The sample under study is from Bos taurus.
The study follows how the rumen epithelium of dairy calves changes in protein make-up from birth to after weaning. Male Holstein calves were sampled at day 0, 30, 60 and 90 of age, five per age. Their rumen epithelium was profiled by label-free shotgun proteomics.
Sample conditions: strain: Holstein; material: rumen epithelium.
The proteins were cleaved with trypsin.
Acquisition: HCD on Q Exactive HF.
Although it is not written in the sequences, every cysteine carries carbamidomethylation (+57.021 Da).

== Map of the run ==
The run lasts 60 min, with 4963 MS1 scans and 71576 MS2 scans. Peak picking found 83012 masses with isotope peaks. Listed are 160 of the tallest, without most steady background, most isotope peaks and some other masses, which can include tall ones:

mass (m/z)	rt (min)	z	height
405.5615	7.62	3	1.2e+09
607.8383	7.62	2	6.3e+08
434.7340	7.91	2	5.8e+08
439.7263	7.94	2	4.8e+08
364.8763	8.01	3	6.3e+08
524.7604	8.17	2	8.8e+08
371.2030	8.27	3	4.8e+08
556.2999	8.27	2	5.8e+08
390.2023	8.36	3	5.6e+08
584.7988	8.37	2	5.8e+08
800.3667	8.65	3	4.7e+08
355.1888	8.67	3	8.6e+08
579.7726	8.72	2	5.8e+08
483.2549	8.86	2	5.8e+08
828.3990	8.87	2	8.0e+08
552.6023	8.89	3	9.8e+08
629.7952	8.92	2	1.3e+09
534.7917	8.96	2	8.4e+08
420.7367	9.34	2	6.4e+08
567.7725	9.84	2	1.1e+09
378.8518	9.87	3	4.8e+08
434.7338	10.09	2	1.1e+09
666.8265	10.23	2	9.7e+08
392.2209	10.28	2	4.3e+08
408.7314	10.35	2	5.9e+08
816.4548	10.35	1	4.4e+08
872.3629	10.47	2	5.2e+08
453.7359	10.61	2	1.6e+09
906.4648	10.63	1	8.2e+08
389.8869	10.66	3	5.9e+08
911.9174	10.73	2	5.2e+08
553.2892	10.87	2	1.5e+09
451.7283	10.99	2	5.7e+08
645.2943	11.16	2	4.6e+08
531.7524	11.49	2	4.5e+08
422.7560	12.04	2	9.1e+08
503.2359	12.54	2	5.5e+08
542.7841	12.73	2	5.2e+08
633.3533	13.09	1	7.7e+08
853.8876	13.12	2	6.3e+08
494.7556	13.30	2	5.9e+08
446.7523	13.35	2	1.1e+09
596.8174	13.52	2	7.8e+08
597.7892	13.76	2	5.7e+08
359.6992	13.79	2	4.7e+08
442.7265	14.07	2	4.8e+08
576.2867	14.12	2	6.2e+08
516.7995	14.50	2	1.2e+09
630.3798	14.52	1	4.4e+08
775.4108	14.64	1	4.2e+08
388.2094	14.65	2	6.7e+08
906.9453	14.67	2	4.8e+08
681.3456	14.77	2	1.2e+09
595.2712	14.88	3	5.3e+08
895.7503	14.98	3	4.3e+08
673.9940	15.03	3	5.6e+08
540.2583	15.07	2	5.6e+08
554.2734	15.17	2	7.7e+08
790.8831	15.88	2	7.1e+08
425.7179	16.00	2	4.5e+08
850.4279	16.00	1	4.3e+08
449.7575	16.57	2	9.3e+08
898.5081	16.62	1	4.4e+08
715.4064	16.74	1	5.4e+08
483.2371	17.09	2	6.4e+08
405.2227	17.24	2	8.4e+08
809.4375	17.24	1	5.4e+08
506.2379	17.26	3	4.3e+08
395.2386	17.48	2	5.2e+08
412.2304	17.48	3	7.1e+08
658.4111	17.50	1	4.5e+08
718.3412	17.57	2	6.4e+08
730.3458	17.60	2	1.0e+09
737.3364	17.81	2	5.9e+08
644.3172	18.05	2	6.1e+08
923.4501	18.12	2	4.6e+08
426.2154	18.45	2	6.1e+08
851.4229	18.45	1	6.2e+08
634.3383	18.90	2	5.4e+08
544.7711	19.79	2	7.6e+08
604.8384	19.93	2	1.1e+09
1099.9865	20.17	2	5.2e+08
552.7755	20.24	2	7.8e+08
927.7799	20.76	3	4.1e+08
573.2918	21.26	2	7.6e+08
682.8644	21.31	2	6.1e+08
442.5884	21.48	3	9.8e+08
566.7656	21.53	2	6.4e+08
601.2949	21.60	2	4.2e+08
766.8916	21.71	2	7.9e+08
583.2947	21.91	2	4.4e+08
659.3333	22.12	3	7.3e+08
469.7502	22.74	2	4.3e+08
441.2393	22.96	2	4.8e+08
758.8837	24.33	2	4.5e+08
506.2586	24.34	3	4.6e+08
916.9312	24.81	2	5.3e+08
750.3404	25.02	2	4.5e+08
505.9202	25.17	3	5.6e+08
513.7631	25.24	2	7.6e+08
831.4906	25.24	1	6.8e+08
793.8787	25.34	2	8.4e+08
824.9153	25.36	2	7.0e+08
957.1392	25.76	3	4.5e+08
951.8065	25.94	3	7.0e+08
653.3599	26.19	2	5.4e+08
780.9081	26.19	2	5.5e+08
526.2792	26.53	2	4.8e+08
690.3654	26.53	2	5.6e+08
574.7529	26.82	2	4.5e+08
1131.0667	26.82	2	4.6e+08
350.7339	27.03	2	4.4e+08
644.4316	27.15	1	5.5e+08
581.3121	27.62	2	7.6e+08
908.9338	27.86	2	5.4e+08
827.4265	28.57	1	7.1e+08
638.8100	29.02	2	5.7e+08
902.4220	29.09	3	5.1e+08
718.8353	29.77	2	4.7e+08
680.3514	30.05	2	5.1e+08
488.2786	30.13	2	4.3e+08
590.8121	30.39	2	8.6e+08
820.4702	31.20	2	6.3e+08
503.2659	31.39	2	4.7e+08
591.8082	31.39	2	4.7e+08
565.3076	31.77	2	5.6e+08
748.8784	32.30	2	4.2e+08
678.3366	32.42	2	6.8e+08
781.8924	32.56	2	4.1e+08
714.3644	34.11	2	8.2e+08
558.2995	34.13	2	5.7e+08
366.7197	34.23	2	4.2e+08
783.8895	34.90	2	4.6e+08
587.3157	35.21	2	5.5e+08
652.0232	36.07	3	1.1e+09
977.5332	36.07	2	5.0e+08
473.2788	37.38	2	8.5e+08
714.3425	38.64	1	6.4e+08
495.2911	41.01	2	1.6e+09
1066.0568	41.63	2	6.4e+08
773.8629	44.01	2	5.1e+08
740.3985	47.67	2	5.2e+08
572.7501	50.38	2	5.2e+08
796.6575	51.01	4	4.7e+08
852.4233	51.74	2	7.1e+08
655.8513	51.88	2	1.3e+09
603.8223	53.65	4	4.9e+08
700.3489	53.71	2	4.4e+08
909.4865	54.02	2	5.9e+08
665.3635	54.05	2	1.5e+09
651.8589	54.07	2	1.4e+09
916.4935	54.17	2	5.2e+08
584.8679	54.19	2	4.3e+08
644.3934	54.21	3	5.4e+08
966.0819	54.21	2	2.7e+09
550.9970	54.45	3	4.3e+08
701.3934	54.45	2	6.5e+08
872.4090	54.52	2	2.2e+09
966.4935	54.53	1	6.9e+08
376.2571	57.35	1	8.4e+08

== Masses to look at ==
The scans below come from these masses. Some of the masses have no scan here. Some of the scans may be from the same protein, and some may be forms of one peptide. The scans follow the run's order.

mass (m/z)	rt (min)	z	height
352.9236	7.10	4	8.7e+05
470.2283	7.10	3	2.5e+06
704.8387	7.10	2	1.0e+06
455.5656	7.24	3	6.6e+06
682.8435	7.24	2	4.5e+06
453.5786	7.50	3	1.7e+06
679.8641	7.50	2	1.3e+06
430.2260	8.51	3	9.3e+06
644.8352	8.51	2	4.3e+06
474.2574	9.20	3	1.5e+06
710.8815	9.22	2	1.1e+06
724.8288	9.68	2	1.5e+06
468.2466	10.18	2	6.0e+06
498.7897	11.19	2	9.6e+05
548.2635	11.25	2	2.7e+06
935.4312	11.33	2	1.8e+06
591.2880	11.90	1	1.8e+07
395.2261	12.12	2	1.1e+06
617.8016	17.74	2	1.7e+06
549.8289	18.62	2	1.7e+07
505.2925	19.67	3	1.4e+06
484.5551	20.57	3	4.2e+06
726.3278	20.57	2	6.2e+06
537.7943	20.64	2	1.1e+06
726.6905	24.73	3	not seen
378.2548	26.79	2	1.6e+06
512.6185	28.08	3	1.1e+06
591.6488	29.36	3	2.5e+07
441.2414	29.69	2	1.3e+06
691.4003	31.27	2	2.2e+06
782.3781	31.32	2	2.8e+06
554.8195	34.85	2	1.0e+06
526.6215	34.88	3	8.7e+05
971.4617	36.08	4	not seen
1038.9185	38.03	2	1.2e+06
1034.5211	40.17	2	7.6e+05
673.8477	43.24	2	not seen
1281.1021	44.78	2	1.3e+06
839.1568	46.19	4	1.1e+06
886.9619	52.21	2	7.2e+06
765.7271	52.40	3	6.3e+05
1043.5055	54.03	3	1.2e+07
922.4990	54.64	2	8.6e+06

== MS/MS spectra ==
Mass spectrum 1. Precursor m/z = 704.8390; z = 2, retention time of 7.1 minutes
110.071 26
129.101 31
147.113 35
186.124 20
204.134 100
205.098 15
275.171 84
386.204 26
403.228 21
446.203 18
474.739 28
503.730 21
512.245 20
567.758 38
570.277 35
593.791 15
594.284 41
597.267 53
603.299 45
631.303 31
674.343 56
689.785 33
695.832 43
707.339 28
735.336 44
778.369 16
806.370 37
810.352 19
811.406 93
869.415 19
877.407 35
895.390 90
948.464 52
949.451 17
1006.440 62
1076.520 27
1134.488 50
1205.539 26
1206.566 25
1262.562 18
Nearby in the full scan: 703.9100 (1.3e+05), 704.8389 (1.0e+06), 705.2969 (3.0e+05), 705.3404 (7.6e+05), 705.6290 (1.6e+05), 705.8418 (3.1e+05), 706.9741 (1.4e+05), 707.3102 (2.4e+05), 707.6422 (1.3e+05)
Matched peaks: 147.113 -> y1+ +K | 204.134 -> y2+ +G | 275.171 -> y3+ +A | 403.228 -> y4+ +Q | 603.299 -> y6+ +AE | 674.343 -> y7+ +A | 811.406 -> y8+ +H | 948.464 -> y9+ +H | 474.739 -> y9++ | 1076.520 -> y11+ +GA | 631.303 -> y13++ +GQ | 205.098 -> b2+ +FG | 735.336 -> b7+ | 806.370 -> b8+ +A | 877.407 -> b9+ +A | 1006.440 -> b10+ +E | 503.730 -> b10++ | 1134.488 -> b11+ +Q | 567.758 -> b11++ | 1205.539 -> b12+ +A | 1262.562 -> b13+ +G | 129.101 -> y1-H2O+ | 186.124 -> y2-H2O+ | 386.204 -> y4-NH3+ | 593.791 -> y12-H2O++ | 594.284 -> y12-NH3++ | 707.339 -> a7+ | 778.369 -> a8+ | 695.832 -> precursor-H2O++ | 110.071 -> immonium H
Suggested sequence: FGQGAHHAAEQAGK (0.99)

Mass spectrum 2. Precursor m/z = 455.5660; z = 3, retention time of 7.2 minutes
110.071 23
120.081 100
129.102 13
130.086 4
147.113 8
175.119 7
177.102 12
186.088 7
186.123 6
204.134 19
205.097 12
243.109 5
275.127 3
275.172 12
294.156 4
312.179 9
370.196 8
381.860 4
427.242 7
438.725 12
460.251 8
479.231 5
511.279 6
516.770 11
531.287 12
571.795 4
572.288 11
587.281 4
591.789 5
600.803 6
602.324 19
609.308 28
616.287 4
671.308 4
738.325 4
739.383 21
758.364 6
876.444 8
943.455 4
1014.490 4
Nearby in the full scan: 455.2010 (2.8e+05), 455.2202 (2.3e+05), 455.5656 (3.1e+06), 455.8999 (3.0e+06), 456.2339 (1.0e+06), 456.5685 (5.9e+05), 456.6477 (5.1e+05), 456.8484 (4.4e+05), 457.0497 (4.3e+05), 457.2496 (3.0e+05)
Matched peaks: 147.113 -> y1+ +K | 204.134 -> y2+ +G | 275.172 -> y3+ +A | 460.251 -> y5+ +GQ | 531.287 -> y6+ +A | 602.324 -> y7+ +A | 739.383 -> y8+ +H | 370.196 -> y8++ | 876.444 -> y9+ +H | 438.725 -> y9++ | 516.770 -> y11++ +GV | 609.308 -> y13++ +GQ | 205.097 -> b2+ +FG | 129.102 -> y1-H2O+ | 130.086 -> y1-NH3+ | 186.123 -> y2-H2O+ | 572.288 -> y12-NH3++ | 600.803 -> y13-NH3++ | 177.102 -> a2+ | 186.088 -> internal GQ | 243.109 -> internal GQG | 275.127 -> internal HH | 294.156 -> internal GVH | 110.071 -> immonium H | 120.081 -> immonium F
Suggested sequence: FGQGVHHAAGQAGK (0.99)

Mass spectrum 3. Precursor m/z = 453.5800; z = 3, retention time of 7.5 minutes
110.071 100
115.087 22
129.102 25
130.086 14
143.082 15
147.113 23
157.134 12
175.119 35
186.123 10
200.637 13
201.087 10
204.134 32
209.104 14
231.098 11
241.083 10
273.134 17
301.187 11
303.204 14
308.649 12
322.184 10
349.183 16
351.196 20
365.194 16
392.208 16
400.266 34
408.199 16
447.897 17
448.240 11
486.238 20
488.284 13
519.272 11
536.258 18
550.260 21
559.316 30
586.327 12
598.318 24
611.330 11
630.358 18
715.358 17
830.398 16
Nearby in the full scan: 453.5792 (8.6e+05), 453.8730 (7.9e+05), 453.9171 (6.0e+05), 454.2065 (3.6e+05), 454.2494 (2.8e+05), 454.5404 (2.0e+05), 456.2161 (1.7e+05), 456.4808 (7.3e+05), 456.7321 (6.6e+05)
Matched peaks: 147.113 -> y1+ +K | 204.134 -> y2+ +G | 303.204 -> y3+ +V | 488.284 -> y5+ +GQ | 559.316 -> y6+ +A | 630.358 -> y7+ +A | 519.272 -> y11++ | 392.208 -> y12+++ +H | 322.184 -> b3+ +LAH | 365.194 -> b7++ | 129.102 -> y1-H2O+ | 130.086 -> y1-NH3+ | 186.123 -> y2-H2O+ | 157.134 -> a2+ | 115.087 -> internal AA-CO | 143.082 -> internal AA | 209.104 -> internal AH | 408.199 -> internal HGVN | 110.071 -> immonium H
Suggested sequence: LAHGVNHAAGQVGK (0.99)

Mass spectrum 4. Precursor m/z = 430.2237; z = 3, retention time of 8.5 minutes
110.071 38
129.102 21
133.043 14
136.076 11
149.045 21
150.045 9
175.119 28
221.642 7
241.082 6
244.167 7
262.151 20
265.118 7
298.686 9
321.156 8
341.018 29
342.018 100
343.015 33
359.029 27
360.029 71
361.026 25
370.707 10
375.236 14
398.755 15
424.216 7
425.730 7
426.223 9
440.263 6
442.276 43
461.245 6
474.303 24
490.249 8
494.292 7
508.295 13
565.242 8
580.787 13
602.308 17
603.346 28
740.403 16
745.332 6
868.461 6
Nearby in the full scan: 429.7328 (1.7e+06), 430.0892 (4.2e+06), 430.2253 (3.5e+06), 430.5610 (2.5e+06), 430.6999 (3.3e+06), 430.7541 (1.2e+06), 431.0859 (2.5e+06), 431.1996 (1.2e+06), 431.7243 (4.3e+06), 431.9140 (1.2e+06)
Matched peaks: 175.119 -> y1+ +R | 262.151 -> y2+ +S | 375.236 -> y3+ +L | 474.303 -> y4+ +V | 603.346 -> y5+ +E | 740.403 -> y6+ +H | 370.707 -> y6++ | 868.461 -> y7+ +Q | 580.787 -> y9++ +YE | 425.730 -> y7-H2O++ | 426.223 -> y7-NH3++ | 490.249 -> y8-H2O++ | 110.071 -> immonium H | 136.076 -> immonium Y
Suggested sequence: KYEQHEVLSR (0.99)

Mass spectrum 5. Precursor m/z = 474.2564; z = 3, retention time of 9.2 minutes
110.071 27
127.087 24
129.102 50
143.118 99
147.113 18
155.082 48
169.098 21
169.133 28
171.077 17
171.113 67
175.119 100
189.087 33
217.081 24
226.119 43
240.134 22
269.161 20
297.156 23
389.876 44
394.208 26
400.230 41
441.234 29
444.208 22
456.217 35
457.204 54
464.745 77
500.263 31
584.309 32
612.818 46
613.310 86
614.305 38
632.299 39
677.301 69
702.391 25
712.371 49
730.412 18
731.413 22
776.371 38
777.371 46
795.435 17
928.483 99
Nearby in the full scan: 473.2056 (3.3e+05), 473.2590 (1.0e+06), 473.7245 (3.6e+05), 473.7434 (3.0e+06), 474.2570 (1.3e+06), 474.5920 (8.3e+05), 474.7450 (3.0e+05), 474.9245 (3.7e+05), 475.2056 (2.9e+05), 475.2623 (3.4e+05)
Matched peaks: 175.119 -> y1+ +R | 400.230 -> y3+ +PQ | 702.391 -> y6+ +SSK | 928.483 -> y8+ +PE | 464.745 -> y8++ | 500.263 -> y9++ +A | 584.309 -> y11++ +PA | 389.876 -> y11+++ | 612.818 -> y12++ +G | 441.234 -> y13+++ +P | 169.133 -> a2+ | 226.119 -> internal GPA | 240.134 -> internal PAA | 297.156 -> internal GPAA | 394.208 -> internal PGPAA
Suggested sequence: VPGPAAPESSKPQR (0.99)

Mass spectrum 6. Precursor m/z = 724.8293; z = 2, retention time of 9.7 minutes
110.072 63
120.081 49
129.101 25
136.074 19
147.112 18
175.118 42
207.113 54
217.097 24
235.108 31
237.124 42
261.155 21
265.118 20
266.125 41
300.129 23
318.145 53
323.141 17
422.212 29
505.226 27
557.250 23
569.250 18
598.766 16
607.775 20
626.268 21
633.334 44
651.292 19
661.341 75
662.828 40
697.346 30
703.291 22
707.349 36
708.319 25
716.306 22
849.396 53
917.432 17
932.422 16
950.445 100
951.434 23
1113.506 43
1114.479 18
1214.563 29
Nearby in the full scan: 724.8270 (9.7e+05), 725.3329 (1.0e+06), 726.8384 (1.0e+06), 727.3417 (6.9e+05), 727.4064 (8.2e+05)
Matched peaks: 147.112 -> y1+ +K | 261.155 -> y2+ +N | 505.226 -> y4+ +DE | 849.396 -> y7+ +SEK | 950.445 -> y8+ +T | 1113.506 -> y9+ +Y | 557.250 -> y9++ | 1214.563 -> y10+ +T | 607.775 -> y10++ | 651.292 -> y11++ +S | 235.108 -> b2+ +FS | 129.101 -> y1-H2O+ | 932.422 -> y8-H2O+ | 598.766 -> y10-H2O++ | 217.097 -> b2-H2O+ | 318.145 -> b3-H2O+ | 207.113 -> a2+ | 716.306 -> precursor-NH3++ | 237.124 -> internal TY-CO | 265.118 -> internal TY | 120.081 -> immonium F | 136.074 -> immonium Y
Suggested sequence: FSTYTSEKDENK (0.99)

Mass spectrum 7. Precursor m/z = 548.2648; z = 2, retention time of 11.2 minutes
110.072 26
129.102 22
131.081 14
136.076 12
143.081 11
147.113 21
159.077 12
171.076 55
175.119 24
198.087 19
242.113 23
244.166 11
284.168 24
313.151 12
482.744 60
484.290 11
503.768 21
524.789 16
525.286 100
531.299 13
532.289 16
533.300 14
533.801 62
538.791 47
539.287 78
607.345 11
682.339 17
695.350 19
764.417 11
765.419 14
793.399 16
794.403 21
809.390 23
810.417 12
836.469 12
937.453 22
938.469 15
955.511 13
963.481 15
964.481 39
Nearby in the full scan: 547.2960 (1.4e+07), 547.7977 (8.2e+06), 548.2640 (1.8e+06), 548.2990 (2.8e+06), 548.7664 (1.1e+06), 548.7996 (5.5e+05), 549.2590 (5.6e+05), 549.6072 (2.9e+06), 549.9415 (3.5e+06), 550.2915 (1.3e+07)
Matched peaks: 147.113 -> y1+ +K | 284.168 -> y2+ +H | 532.289 -> y4+ +TF | 695.350 -> y5+ +Y | 809.390 -> y6+ +N | 937.453 -> y8+ +GA | 159.077 -> b2+ +AS | 129.102 -> y1-H2O+ | 198.087 -> b3-H2O+ | 131.081 -> a2+ | 110.072 -> immonium H | 136.076 -> immonium Y
Suggested sequence: ASGANYTFHK (0.99)

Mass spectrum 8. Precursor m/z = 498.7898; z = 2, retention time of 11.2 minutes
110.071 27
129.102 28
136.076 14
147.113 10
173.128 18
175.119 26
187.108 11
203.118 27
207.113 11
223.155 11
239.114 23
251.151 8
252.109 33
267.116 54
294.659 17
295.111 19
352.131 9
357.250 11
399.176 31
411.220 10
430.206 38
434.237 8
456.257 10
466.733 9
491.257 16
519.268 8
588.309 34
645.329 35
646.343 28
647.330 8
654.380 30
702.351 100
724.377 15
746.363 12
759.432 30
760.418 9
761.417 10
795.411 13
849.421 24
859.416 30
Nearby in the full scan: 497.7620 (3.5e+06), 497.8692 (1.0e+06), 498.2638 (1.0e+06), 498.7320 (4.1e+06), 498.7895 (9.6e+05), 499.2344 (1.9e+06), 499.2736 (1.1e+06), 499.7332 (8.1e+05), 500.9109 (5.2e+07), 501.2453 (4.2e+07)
Matched peaks: 147.113 -> y1+ +K | 357.250 -> y3+ +PL | 654.380 -> y6+ +PAE | 129.102 -> y1-H2O+ | 187.108 -> a2+
Suggested sequence: DVKPAEPLK (0.90)

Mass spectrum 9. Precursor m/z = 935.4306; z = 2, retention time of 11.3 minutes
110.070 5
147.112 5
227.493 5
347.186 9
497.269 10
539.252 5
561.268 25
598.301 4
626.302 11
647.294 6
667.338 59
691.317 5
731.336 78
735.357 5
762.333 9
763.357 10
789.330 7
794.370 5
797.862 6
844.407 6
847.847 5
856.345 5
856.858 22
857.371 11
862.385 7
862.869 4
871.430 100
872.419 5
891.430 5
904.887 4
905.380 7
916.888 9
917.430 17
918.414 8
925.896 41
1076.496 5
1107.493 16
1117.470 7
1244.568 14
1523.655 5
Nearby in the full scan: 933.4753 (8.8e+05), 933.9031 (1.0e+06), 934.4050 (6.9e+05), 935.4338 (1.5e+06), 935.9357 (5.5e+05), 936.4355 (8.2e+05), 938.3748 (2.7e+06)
Matched peaks: 147.112 -> y1+ +K | 347.186 -> y3+ +AE | 647.294 -> y6+ +GNE | 794.370 -> y7+ +F | 1107.493 -> y11+ | 1244.568 -> y12+ +H | 691.317 -> y13++ +H | 626.302 -> b6+ | 763.357 -> b7+ +H | 891.430 -> b9+ +GA | 1076.496 -> b11+ +GQ | 1523.655 -> b15+ | 762.333 -> b15++ | 797.862 -> b16++ +A | 862.385 -> b17++ +E | 905.380 -> y8-NH3+ | 789.330 -> b16-NH3++ | 110.070 -> immonium H
Suggested sequence: FGQGVHHGAGQFGNEAEK (0.99)

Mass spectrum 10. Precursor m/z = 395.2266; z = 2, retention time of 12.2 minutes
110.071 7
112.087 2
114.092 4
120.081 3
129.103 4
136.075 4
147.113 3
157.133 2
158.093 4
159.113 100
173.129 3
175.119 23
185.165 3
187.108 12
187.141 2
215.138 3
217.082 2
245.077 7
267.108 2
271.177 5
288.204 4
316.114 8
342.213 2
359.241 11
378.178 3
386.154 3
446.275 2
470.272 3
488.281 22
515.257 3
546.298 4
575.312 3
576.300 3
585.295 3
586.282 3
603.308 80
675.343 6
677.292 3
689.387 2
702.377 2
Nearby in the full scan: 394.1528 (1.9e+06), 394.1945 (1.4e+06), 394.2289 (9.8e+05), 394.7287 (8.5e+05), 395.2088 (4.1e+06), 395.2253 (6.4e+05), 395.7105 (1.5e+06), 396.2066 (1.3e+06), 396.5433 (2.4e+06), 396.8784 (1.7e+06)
Matched peaks: 175.119 -> y1+ +R | 288.204 -> y2+ +I | 359.241 -> y3+ +A | 446.275 -> y4+ +S | 575.312 -> y5+ +E | 215.138 -> b2+ +LT | 158.093 -> y1-NH3+ | 271.177 -> y2-NH3+ | 342.213 -> y3-NH3+ | 187.141 -> a2+ | 112.087 -> immonium R-NH3
Suggested sequence: LTESAIR (0.98)

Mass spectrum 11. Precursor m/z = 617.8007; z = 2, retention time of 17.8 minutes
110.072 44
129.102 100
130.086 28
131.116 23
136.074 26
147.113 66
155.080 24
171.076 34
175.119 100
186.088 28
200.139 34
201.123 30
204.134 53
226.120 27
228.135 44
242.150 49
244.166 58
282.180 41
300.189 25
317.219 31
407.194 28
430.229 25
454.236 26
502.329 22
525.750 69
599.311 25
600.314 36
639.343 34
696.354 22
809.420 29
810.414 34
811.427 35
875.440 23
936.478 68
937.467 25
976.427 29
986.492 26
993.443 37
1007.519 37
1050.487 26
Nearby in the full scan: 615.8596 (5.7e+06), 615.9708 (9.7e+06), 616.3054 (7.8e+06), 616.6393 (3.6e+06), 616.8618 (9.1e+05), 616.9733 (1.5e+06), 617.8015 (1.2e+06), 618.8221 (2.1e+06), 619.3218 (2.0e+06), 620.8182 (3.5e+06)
Matched peaks: 147.113 -> y1+ +K | 407.194 -> y3+ +ME | 993.443 -> y8+ | 242.150 -> b2+ +LQ | 129.102 -> y1-H2O+ | 130.086 -> y1-NH3+ | 976.427 -> y8-NH3+ | 810.414 -> b7-H2O+
Suggested sequence: LQQEESIMEK (0.90)

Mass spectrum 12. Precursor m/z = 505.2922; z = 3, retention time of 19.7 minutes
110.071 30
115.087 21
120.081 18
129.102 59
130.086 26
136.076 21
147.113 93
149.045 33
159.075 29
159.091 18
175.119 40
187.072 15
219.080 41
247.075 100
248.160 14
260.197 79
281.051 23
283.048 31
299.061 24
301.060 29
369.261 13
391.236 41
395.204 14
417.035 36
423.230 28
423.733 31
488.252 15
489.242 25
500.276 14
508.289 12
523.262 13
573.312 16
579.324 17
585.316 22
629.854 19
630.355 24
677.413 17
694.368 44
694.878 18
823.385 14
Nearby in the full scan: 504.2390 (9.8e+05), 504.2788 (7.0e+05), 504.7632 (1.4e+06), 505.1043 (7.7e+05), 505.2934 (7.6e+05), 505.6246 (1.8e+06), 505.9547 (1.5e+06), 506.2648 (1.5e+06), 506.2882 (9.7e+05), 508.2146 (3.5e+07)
Matched peaks: 147.113 -> y1+ +K | 573.312 -> y9++ | 629.854 -> y10++ +L | 129.102 -> y1-H2O+ | 130.086 -> y1-NH3+ | 115.087 -> a2+ | 110.071 -> immonium H | 630.355 -> y10++ isotope
Suggested sequence: AAILNLHQHLQQK (0.90)

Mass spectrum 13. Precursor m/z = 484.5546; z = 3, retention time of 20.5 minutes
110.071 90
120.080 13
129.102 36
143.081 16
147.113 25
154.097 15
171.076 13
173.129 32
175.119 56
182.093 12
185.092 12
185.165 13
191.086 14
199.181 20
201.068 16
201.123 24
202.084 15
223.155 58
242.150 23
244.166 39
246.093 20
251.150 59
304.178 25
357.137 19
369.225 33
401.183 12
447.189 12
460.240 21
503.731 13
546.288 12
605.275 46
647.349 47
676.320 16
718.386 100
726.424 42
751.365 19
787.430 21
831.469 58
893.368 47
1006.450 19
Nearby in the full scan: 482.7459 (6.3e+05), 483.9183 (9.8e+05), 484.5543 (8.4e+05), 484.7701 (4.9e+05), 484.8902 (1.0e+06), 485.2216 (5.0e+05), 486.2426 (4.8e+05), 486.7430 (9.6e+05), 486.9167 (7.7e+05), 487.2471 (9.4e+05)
Matched peaks: 605.275 -> y5+ | 676.320 -> y6+ +A | 893.368 -> y8+ +GC | 447.189 -> y8++ | 1006.450 -> y9+ +L | 503.731 -> y9++ | 246.093 -> b2+ +MN | 110.071 -> immonium H
Suggested sequence: MNSLLGCAPHQHS (0.90)

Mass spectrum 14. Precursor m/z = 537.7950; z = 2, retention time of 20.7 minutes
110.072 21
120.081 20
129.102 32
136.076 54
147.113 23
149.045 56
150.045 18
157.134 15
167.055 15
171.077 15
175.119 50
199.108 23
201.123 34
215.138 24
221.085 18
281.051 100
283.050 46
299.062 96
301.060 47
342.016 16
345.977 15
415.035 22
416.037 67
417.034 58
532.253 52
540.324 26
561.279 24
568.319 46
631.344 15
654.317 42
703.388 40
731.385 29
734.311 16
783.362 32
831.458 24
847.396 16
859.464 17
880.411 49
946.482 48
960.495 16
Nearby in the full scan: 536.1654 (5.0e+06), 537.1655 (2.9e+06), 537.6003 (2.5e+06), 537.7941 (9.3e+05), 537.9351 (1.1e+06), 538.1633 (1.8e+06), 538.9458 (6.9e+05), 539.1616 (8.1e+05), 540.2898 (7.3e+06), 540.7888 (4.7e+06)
Matched peaks: 175.119 -> y1+ +R | 631.344 -> y5+ | 859.464 -> y7+ +DI | 946.482 -> y8+ +S | 199.108 -> b2-NH3+
Suggested sequence: KSDIDELVR (0.90)

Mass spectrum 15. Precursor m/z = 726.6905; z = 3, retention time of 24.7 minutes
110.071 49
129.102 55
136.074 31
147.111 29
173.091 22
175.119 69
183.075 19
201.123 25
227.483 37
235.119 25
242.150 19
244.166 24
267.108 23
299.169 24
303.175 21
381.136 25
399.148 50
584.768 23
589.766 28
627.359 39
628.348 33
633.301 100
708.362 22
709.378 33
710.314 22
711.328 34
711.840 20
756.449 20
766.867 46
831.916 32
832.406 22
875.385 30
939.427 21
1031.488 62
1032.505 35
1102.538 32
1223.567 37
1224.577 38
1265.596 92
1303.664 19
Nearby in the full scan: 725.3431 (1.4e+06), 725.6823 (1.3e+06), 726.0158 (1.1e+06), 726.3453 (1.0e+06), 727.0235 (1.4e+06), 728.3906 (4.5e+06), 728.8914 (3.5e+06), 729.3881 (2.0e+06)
Matched peaks: 175.119 -> y1+ +R | 303.175 -> y3+ +AG | 633.301 -> y7+ | 875.385 -> y9+ +NQ | 1031.488 -> y11+ +GV | 584.768 -> y12++ +H | 1265.596 -> y13+ +P | 831.916 -> y17++ | 1303.664 -> b13+ | 766.867 -> y16-NH3++ | 183.075 -> b2-H2O+ | 399.148 -> b4-H2O+ | 173.091 -> a2+ | 201.123 -> internal TV | 235.119 -> internal PH | 242.150 -> internal IQ | 299.169 -> internal IQG | 110.071 -> immonium H
Suggested sequence: EADTVIQGVPHGVNQAGSDAGR (0.90)

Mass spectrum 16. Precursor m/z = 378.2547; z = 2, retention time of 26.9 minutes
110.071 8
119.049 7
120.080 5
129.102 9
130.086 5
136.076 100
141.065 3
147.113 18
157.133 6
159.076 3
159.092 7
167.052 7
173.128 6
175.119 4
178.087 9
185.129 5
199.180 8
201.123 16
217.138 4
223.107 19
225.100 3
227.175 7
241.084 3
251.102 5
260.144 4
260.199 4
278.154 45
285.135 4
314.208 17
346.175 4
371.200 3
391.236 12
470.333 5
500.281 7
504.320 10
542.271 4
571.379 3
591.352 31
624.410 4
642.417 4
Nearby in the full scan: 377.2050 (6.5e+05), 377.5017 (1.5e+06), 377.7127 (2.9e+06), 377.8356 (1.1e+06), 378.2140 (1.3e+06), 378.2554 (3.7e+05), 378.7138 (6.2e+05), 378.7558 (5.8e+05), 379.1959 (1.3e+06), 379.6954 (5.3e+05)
Matched peaks: 147.113 -> y1+ +K | 260.199 -> y2+ +L | 470.333 -> y4+ +PL | 571.379 -> y5+ +T | 642.417 -> y6+ +A | 185.129 -> b2+ +LA | 129.102 -> y1-H2O+ | 130.086 -> y1-NH3+ | 624.410 -> y6-H2O+ | 157.133 -> a2+
Suggested sequence: LATPLLK (0.90)

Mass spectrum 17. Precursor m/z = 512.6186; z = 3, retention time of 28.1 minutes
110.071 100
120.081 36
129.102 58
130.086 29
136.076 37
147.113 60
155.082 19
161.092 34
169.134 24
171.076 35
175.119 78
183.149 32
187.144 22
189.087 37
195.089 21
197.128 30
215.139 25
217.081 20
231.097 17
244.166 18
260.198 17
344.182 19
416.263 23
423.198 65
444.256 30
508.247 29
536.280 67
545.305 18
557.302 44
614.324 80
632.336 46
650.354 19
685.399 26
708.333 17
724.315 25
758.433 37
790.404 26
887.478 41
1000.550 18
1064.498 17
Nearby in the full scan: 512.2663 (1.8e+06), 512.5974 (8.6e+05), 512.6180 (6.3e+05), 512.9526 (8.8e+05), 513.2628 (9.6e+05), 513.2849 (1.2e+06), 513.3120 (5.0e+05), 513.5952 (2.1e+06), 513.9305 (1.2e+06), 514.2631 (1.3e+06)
Matched peaks: 147.113 -> y1+ +K | 758.433 -> y6+ | 887.478 -> y7+ +E | 1000.550 -> y8+ +L | 195.089 -> b2+ +HG | 423.198 -> b4+ +EV | 536.280 -> b5+ +I | 129.102 -> y1-H2O+ | 130.086 -> y1-NH3+ | 110.071 -> immonium H
Suggested sequence: HGEVILENIRPMK (0.99)

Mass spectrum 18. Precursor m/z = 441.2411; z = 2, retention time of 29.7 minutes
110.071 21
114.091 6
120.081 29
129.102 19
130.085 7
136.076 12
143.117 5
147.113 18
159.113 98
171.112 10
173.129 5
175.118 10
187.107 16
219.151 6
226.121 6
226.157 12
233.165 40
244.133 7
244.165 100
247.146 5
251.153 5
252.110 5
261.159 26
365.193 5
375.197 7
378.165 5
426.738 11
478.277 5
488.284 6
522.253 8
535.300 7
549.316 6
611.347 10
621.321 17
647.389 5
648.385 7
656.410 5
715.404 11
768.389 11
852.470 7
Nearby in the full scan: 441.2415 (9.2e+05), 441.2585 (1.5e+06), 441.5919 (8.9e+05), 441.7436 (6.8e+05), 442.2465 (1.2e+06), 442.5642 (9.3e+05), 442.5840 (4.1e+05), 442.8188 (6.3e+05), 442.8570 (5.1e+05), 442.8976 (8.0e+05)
Matched peaks: 147.113 -> y1+ +K | 244.165 -> y2+ +P | 522.253 -> y4+ +YD | 621.321 -> y5+ +V | 768.389 -> y6+ +F | 261.159 -> b2+ +LF | 129.102 -> y1-H2O+ | 130.085 -> y1-NH3+ | 233.165 -> a2+ | 378.165 -> internal VYD | 120.081 -> immonium F | 136.076 -> immonium Y
Suggested sequence: LFVYDPK (0.99)

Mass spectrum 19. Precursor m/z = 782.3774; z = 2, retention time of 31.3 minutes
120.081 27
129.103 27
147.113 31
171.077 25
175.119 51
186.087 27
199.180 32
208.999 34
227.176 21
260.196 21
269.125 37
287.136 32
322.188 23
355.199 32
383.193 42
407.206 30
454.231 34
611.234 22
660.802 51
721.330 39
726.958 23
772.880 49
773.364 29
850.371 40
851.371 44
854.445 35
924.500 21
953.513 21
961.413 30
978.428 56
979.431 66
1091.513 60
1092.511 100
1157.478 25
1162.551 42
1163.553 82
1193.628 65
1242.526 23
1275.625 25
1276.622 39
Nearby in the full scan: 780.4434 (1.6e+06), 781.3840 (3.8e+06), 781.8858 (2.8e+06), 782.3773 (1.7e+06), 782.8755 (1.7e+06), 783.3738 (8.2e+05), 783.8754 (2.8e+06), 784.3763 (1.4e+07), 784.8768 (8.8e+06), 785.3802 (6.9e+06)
Matched peaks: 147.113 -> y1+ +K | 260.196 -> y2+ +L | 854.445 -> y8+ | 953.513 -> y9+ +V | 611.234 -> b6+ | 1157.478 -> b12+ | 129.103 -> y1-H2O+ | 773.364 -> precursor-H2O++ | 120.081 -> immonium F
Suggested sequence: GACANHVSTMAGFLK (0.90)
Another precursor seems to contribute: QGTLALQEAQDTMR/2 at m/z 781.38, with 175.119 -> y1+ | 186.087 -> b2+ | 287.136 -> b3+ | 407.206 -> y3+ | 721.330 -> y6+ | 850.371 -> y7+ | 978.428 -> y8+ | 1091.513 -> y9+ | 1162.551 -> y10+

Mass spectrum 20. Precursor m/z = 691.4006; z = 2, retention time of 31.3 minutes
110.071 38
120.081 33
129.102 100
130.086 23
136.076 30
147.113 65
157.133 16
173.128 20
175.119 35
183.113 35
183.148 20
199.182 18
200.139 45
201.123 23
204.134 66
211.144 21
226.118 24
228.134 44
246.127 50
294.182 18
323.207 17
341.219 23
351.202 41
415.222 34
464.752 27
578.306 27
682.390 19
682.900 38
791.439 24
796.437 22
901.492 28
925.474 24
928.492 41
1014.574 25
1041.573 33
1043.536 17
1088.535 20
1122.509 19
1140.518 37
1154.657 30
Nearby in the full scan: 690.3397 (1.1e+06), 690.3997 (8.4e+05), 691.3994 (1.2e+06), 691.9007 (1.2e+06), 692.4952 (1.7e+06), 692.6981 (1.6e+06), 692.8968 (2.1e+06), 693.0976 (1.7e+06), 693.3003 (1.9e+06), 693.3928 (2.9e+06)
Matched peaks: 147.113 -> y1+ +K | 204.134 -> y2+ +G | 351.202 -> y3+ +F | 791.439 -> y7+ | 928.492 -> y8+ +H | 464.752 -> y8++ | 1041.573 -> y9+ +L | 1154.657 -> y10+ +L | 228.134 -> b2+ +QV | 341.219 -> b3+ +L | 129.102 -> y1-H2O+ | 130.086 -> y1-NH3+ | 323.207 -> b3-H2O+ | 901.492 -> b8-NH3+ | 1014.574 -> b9-NH3+ | 200.139 -> a2+ | 682.390 -> precursor-H2O++ | 110.071 -> immonium H | 120.081 -> immonium F
Suggested sequence: QVLLHQQALFGK (0.99)

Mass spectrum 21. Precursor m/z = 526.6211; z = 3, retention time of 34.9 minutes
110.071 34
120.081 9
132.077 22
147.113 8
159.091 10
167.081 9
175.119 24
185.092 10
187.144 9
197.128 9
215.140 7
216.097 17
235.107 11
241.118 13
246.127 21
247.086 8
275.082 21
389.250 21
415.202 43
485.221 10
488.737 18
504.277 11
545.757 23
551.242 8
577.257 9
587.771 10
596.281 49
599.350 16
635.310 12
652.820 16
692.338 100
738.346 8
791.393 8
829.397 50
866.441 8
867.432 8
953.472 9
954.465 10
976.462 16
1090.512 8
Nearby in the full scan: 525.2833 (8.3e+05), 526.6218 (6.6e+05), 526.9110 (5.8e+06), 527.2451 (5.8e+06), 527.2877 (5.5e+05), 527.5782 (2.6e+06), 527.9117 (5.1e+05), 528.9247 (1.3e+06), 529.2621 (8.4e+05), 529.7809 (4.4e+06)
Matched peaks: none
Suggested sequence: no reliable match

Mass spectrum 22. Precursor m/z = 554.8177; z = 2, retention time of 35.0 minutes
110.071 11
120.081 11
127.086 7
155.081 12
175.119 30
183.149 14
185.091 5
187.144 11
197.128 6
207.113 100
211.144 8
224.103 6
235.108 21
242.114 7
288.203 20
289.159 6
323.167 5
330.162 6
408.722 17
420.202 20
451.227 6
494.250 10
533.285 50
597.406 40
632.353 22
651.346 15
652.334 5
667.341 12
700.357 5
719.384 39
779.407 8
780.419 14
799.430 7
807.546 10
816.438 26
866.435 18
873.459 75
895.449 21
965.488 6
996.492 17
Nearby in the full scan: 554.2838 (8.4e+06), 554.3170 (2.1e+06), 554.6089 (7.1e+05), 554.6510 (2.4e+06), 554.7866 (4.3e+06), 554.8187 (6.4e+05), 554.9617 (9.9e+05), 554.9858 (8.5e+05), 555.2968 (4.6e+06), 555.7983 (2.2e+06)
Matched peaks: 175.119 -> y1+ +R | 288.203 -> y2+ +L | 700.357 -> y6+ | 799.430 -> y7+ +V | 197.128 -> b2+ +VP
Suggested sequence: VPLVAPEDLR (0.90)
Another precursor seems to contribute: SFGPSVIMNR/2 at m/z 554.28, with 235.108 -> b2+ | 289.159 -> y2+ | 420.202 -> y3+ | 533.285 -> y4+ | 632.353 -> y5+ | 719.384 -> y6+ | 816.438 -> y7+ | 873.459 -> y8+

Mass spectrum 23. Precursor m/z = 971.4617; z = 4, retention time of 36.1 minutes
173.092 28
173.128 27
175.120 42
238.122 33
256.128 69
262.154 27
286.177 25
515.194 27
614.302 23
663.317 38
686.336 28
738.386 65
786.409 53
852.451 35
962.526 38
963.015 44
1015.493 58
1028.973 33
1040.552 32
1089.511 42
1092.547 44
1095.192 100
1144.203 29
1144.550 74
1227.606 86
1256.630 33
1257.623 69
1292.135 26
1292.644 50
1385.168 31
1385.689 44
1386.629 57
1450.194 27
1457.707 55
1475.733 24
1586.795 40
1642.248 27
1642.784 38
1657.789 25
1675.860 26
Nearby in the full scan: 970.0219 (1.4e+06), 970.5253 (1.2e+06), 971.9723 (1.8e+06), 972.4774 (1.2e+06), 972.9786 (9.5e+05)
Matched peaks: 175.120 -> y1+ +R | 786.409 -> y7+ | 1227.606 -> y11+ | 614.302 -> y11++ | 1475.733 -> y13+ +FT | 1675.860 -> y15+ +SI | 1092.547 -> y19++ | 1256.630 -> y22++ +AQE | 1292.135 -> y23++ +A | 1385.168 -> y24++ +W | 1642.248 -> y28++ | 1095.192 -> y28+++ | 173.092 -> b2+ +AT | 1457.707 -> y13-H2O+ | 1657.789 -> y15-H2O+ | 256.128 -> b3-H2O+ | 515.194 -> internal PCQE | 1292.644 -> y23++ isotope
Suggested sequence: ATTVAGVPCQEWAAQEPHHHSIFTPETNPQSGLER (0.90)

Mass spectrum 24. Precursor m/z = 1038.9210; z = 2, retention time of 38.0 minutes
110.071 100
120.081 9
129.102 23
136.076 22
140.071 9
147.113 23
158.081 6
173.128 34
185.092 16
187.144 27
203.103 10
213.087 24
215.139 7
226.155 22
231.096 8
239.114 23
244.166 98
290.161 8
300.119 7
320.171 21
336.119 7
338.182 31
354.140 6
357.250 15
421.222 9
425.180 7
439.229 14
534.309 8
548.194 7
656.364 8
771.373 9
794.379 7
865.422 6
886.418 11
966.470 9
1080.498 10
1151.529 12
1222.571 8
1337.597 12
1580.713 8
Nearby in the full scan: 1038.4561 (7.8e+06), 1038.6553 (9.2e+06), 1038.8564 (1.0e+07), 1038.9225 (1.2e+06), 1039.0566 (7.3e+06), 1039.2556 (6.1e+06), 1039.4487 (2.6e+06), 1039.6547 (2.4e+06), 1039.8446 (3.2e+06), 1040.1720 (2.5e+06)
Matched peaks: none
Suggested sequence: none found

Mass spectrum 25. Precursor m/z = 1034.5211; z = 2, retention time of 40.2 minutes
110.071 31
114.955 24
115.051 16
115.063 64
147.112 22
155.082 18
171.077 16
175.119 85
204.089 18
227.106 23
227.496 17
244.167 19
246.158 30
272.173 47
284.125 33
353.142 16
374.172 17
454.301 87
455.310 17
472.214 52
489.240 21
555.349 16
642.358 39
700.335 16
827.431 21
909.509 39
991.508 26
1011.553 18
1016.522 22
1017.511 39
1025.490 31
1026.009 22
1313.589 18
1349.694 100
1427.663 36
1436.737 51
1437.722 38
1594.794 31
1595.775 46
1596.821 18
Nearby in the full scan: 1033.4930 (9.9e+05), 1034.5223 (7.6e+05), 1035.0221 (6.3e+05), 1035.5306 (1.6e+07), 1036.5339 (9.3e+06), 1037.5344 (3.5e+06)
Matched peaks: 147.112 -> y1+ +K | 454.301 -> y4+ +PPI | 555.349 -> y5+ +T | 909.509 -> y9+ | 1349.694 -> y13+ | 1436.737 -> y14+ +S | 155.082 -> b2+ +GP | 284.125 -> b3+ +E | 700.335 -> b7-H2O+ | 1025.490 -> precursor-NH3++ | 374.172 -> internal PEF
Suggested sequence: GPEFSLSPNQTPEGATPPIK selected as M+1 (0.90)

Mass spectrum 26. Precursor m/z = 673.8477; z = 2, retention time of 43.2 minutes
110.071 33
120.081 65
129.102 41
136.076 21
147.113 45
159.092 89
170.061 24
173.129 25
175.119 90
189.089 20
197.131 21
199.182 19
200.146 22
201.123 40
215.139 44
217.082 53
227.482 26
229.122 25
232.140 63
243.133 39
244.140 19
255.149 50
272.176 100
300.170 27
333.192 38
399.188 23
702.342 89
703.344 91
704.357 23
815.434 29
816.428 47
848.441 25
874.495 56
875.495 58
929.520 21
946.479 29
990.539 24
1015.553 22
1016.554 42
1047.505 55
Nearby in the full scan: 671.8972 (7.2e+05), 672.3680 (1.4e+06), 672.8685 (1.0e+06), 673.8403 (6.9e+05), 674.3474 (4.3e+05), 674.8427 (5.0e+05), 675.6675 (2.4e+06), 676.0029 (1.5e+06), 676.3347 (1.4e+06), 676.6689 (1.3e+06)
Matched peaks: 147.113 -> y1+ +K | 333.192 -> y2+ +W | 704.357 -> y5+ +EEI | 946.479 -> y7+ +NQ | 1047.505 -> y8+ +T | 300.170 -> b2+ +WL | 129.102 -> y1-H2O+ | 272.176 -> a2+ | 159.092 -> immonium W
Suggested sequence: WLTNQEEIWK (0.90)

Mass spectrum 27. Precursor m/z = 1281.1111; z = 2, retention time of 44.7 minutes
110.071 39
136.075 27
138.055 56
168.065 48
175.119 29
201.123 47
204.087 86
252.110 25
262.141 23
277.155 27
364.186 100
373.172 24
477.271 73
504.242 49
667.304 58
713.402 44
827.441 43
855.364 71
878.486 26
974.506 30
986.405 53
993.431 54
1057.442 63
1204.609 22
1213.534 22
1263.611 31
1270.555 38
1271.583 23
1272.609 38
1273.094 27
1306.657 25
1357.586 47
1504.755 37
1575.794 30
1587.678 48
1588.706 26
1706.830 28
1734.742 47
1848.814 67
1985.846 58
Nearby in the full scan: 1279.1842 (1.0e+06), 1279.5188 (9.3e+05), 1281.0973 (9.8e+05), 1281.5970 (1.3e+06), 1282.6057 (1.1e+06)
Matched peaks: 262.141 -> y2+ +DK | 504.242 -> y4+ +NQ | 667.304 -> y5+ +Y | 855.364 -> y7+ +GM | 986.405 -> y8+ +M | 1057.442 -> y9+ +A | 1213.534 -> y11+ +GV | 1270.555 -> y12+ +G | 1357.586 -> y13+ +S | 1587.678 -> y15+ +TE | 1734.742 -> y16+ +F | 1848.814 -> y17+ +N | 1985.846 -> y18+ +H | 993.431 -> y18++ | 201.123 -> b2+ +TV | 364.186 -> b3+ +Y | 477.271 -> b4+ +L | 713.402 -> b6+ +VH | 827.441 -> b7+ +N | 974.506 -> b8+ +F | 1204.609 -> b10+ +TE | 1504.755 -> b14+ | 1575.794 -> b15+ +A | 1706.830 -> b16+ +M | 373.172 -> y3-NH3+ | 252.110 -> internal HN | 277.155 -> internal YL | 110.071 -> immonium H | 136.075 -> immonium Y
Suggested sequence: TVYLVHNFTESGGVAMGMYNQDK (0.90)

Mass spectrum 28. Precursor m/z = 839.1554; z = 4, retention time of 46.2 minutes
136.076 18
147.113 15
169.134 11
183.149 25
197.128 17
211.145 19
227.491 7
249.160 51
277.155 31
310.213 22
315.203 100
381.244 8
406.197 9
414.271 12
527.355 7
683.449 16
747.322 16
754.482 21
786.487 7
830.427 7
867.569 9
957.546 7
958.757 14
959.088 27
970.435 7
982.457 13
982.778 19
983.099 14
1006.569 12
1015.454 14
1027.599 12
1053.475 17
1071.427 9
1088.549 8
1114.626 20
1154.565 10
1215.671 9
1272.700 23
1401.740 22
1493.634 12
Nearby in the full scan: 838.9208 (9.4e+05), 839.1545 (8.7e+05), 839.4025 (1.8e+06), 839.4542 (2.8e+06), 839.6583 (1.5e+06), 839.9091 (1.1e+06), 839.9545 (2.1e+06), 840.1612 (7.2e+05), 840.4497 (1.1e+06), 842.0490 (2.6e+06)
Matched peaks: 147.113 -> y1+ +K | 1071.427 -> y9+ | 1493.634 -> y13+ | 747.322 -> y13++ | 958.757 -> y25+++ | 982.457 -> y26+++ +A | 1015.454 -> y27+++ +V | 197.128 -> b2+ +VP | 310.213 -> b3+ +L | 169.134 -> a2+ | 136.076 -> immonium Y | 959.088 -> y25+++ isotope
Suggested sequence: VPLVAPEDLRDDIIENAPTSHTEEYSGEEK (0.60); or something else (0.40)

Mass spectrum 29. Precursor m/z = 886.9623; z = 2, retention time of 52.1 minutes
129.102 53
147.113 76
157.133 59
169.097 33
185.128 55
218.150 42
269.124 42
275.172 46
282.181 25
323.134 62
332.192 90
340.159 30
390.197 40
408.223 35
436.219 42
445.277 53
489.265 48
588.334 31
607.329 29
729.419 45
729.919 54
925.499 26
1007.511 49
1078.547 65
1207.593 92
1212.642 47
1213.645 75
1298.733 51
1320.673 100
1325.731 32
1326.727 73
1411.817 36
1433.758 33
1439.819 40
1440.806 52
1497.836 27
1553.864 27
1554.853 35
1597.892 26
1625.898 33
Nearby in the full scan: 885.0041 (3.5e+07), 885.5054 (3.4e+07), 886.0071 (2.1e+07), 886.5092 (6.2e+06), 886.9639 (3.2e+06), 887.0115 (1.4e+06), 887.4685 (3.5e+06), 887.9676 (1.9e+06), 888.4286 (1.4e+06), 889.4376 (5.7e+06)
Matched peaks: 147.113 -> y1+ +K | 390.197 -> y3+ +NE | 489.265 -> y4+ +V | 588.334 -> y5+ +V | 1007.511 -> y8+ +YQQ | 1078.547 -> y9+ +A | 1207.593 -> y10+ +E | 1320.673 -> y11+ +L | 1433.758 -> y12+ +L | 269.124 -> b3+ +NGP | 340.159 -> b4+ +A | 129.102 -> y1-H2O+ | 323.134 -> b4-NH3+ | 436.219 -> b5-NH3+ | 282.181 -> internal PAL
Suggested sequence: NGPALLEAYQQVVNEK (0.99)

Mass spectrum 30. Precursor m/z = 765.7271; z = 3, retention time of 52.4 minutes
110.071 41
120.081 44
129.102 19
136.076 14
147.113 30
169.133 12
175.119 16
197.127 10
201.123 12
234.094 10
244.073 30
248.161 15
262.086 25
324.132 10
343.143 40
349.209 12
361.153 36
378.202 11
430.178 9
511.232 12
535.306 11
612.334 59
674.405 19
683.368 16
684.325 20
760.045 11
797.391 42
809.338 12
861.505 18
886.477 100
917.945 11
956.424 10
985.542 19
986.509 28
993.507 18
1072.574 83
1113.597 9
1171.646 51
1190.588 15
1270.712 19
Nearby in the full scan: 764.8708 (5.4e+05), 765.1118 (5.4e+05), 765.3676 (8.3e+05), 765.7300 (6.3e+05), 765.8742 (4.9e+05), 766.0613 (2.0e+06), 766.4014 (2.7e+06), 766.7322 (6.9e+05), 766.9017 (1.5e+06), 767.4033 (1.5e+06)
Matched peaks: 147.113 -> y1+ +K | 248.161 -> y2+ +T | 349.209 -> y3+ +T | 861.505 -> y9+ | 1113.597 -> y11+ +DH | 986.509 -> y19++ | 324.132 -> b3+ +EGH | 809.338 -> b8+ | 956.424 -> b9+ +F | 129.102 -> y1-H2O+ | 760.045 -> precursor-NH3+++ | 110.071 -> immonium H | 120.081 -> immonium F
Suggested sequence: EGHEDVAAFLLDHGASLAITTK (0.90)

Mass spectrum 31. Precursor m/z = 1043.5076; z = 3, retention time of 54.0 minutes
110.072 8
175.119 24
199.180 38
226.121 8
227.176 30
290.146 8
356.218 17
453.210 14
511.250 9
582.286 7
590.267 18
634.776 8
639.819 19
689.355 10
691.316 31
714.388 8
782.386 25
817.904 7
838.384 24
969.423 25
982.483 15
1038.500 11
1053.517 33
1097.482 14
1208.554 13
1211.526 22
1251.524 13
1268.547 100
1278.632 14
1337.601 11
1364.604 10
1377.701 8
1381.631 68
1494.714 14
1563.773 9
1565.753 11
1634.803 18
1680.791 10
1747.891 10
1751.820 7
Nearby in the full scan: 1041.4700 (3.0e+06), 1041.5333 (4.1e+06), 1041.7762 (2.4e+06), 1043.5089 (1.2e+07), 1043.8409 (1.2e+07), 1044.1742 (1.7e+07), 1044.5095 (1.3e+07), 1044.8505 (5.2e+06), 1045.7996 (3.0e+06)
Matched peaks: 175.119 -> y1+ +R | 290.146 -> y2+ +D | 453.210 -> y3+ +Y | 590.267 -> y4+ +H | 691.316 -> y5+ +T | 838.384 -> y6+ +F | 969.423 -> y7+ +M | 1097.482 -> y8+ +Q | 1211.526 -> y9+ +N | 1268.547 -> y10+ +G | 634.776 -> y10++ | 1381.631 -> y11+ +L | 1494.714 -> y12+ +I | 1565.753 -> y13+ +A | 1680.791 -> y14+ +D | 1751.820 -> y15+ +A | 1038.500 -> y18++ +PQV | 227.176 -> b2+ +LL | 356.218 -> b3+ +E | 714.388 -> b6+ +MNL | 982.483 -> b8+ +MH | 1053.517 -> b9+ +A | 1278.632 -> b11+ +PQ | 639.819 -> b11++ | 1377.701 -> b12+ +V | 689.355 -> b12++ | 1563.773 -> b14+ +AD | 782.386 -> b14++ | 1634.803 -> b15+ +A | 817.904 -> b15++ | 1747.891 -> b16+ +I | 1251.524 -> y10-NH3+ | 1364.604 -> y11-NH3+ | 199.180 -> a2+ | 511.250 -> internal PQVAD | 582.286 -> internal PQVADA | 110.072 -> immonium H
Suggested sequence: LLEMNLMHAPQVADAILGNQMFTHYDR (0.99)

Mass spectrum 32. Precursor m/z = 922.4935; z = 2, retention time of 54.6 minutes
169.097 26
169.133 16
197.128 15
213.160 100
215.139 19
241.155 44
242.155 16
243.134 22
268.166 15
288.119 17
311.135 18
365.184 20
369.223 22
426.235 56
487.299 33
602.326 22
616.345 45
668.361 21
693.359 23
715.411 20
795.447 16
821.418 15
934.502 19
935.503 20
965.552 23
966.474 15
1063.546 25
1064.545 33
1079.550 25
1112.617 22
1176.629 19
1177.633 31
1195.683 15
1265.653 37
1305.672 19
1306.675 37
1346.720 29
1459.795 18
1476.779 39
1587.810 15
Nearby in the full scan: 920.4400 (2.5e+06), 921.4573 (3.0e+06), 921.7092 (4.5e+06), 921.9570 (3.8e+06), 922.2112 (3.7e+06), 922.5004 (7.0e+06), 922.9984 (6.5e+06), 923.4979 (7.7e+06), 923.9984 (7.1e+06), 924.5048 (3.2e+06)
Matched peaks: 426.235 -> b5+ | 1063.546 -> b12+ | 1176.629 -> b13+ +L | 1064.545 -> b12+ isotope
Suggested sequence: VASPASASALHALSRYSR (0.60); or something else (0.40)

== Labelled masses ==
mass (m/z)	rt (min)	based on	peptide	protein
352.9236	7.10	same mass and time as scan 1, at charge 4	FGQGAHHAAEQAGK	SBSN
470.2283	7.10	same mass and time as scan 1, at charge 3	FGQGAHHAAEQAGK	SBSN
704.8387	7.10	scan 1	FGQGAHHAAEQAGK	SBSN
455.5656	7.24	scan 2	FGQGVHHAAGQAGK	SBSN
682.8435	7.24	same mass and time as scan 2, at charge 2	FGQGVHHAAGQAGK	SBSN
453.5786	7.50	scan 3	LAHGVNHAAGQVGK	SBSN
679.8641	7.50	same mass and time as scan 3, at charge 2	LAHGVNHAAGQVGK	SBSN
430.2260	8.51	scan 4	KYEQHEVLSR	DBNL
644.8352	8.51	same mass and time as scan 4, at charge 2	KYEQHEVLSR	DBNL
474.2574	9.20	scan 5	VPGPAAPESSKPQR	SYNE2
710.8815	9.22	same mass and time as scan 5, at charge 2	VPGPAAPESSKPQR	SYNE2
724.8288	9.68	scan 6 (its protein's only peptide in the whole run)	FSTYTSEKDENK	ZC3H15 (rests on one peptide)
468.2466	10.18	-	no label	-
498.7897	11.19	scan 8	DVKPAEPLK	ANK3
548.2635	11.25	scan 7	ASGANYTFHK	DBNL
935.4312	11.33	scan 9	FGQGVHHGAGQFGNEAEK	SBSN
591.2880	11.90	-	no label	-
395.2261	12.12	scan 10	LTESAIR	a variant or close relative of SYNE2
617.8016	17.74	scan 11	LQQEESIMEK	SYNE2
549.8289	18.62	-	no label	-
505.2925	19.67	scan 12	AAILNLHQHLQQK	SYNE2
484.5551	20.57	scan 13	MNSLLGCAPHQHS	HPX
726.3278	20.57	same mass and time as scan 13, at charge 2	MNSLLGCAPHQHS	HPX
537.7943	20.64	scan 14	KSDIDELVR	SYNE2
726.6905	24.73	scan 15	EADTVIQGVPHGVNQAGSDAGR	SBSN
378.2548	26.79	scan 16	LATPLLK	ALDH18A1
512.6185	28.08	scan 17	HGEVILENIRPMK	SYNE2
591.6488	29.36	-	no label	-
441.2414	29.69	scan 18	LFVYDPK	PON2
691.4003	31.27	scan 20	QVLLHQQALFGK	LTF
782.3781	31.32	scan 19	GACANHVSTMAGFLK	DBNL
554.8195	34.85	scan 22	VPLVAPEDLR	PRMT5
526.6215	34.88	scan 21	no label	-
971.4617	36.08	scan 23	ATTVAGVPCQEWAAQEPHHHSIFTPETNPQSGLER	a variant or close relative of PLG
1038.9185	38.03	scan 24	no label	-
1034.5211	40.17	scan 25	GPEFSLSPNQTPEGATPPIK selected as M+1	SYNE2
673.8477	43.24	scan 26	WLTNQEEIWK	SYNE2
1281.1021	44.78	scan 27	TVYLVHNFTESGGVAMGMYNQDK	IDH1
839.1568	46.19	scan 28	VPLVAPEDLRDDIIENAPTSHTEEYSGEEK (uncertain)	PRMT5, if the peptide is right
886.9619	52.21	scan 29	NGPALLEAYQQVVNEK	DBNL
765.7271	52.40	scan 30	EGHEDVAAFLLDHGASLAITTK	ANK3
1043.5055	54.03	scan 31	LLEMNLMHAPQVADAILGNQMFTHYDR	CLTC
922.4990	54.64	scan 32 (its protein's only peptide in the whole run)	VASPASASALHALSRYSR (uncertain)	SMCR8, if the peptide is right (rests on one peptide)

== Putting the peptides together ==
- Scans 1, 2, 3, 9 and 15: 5 peptides of Suprabasin (SBSN, A6QQF6). These scans cover residues 115-150, 223-236, 259-276 and 421-434 of its 557 residues.
- Scans 4, 7, 19 and 29: 4 peptides of Drebrin-like protein (DBNL, A6H7G2). These scans cover residues 8-23, 95-109, 135-144 and 236-245 of its 423 residues.
- Scans 5, 10, 11, 12, 14, 17, 25 and 26: 8 peptides of Nesprin-2 (SYNE2, F1MF78) or of its close relatives.
- Scans 8 and 30: 2 peptides of Ankyrin 3 (ANK3, A0AAA9TB66). These scans cover residues 542-563 and 1704-1712 of its 1959 residues.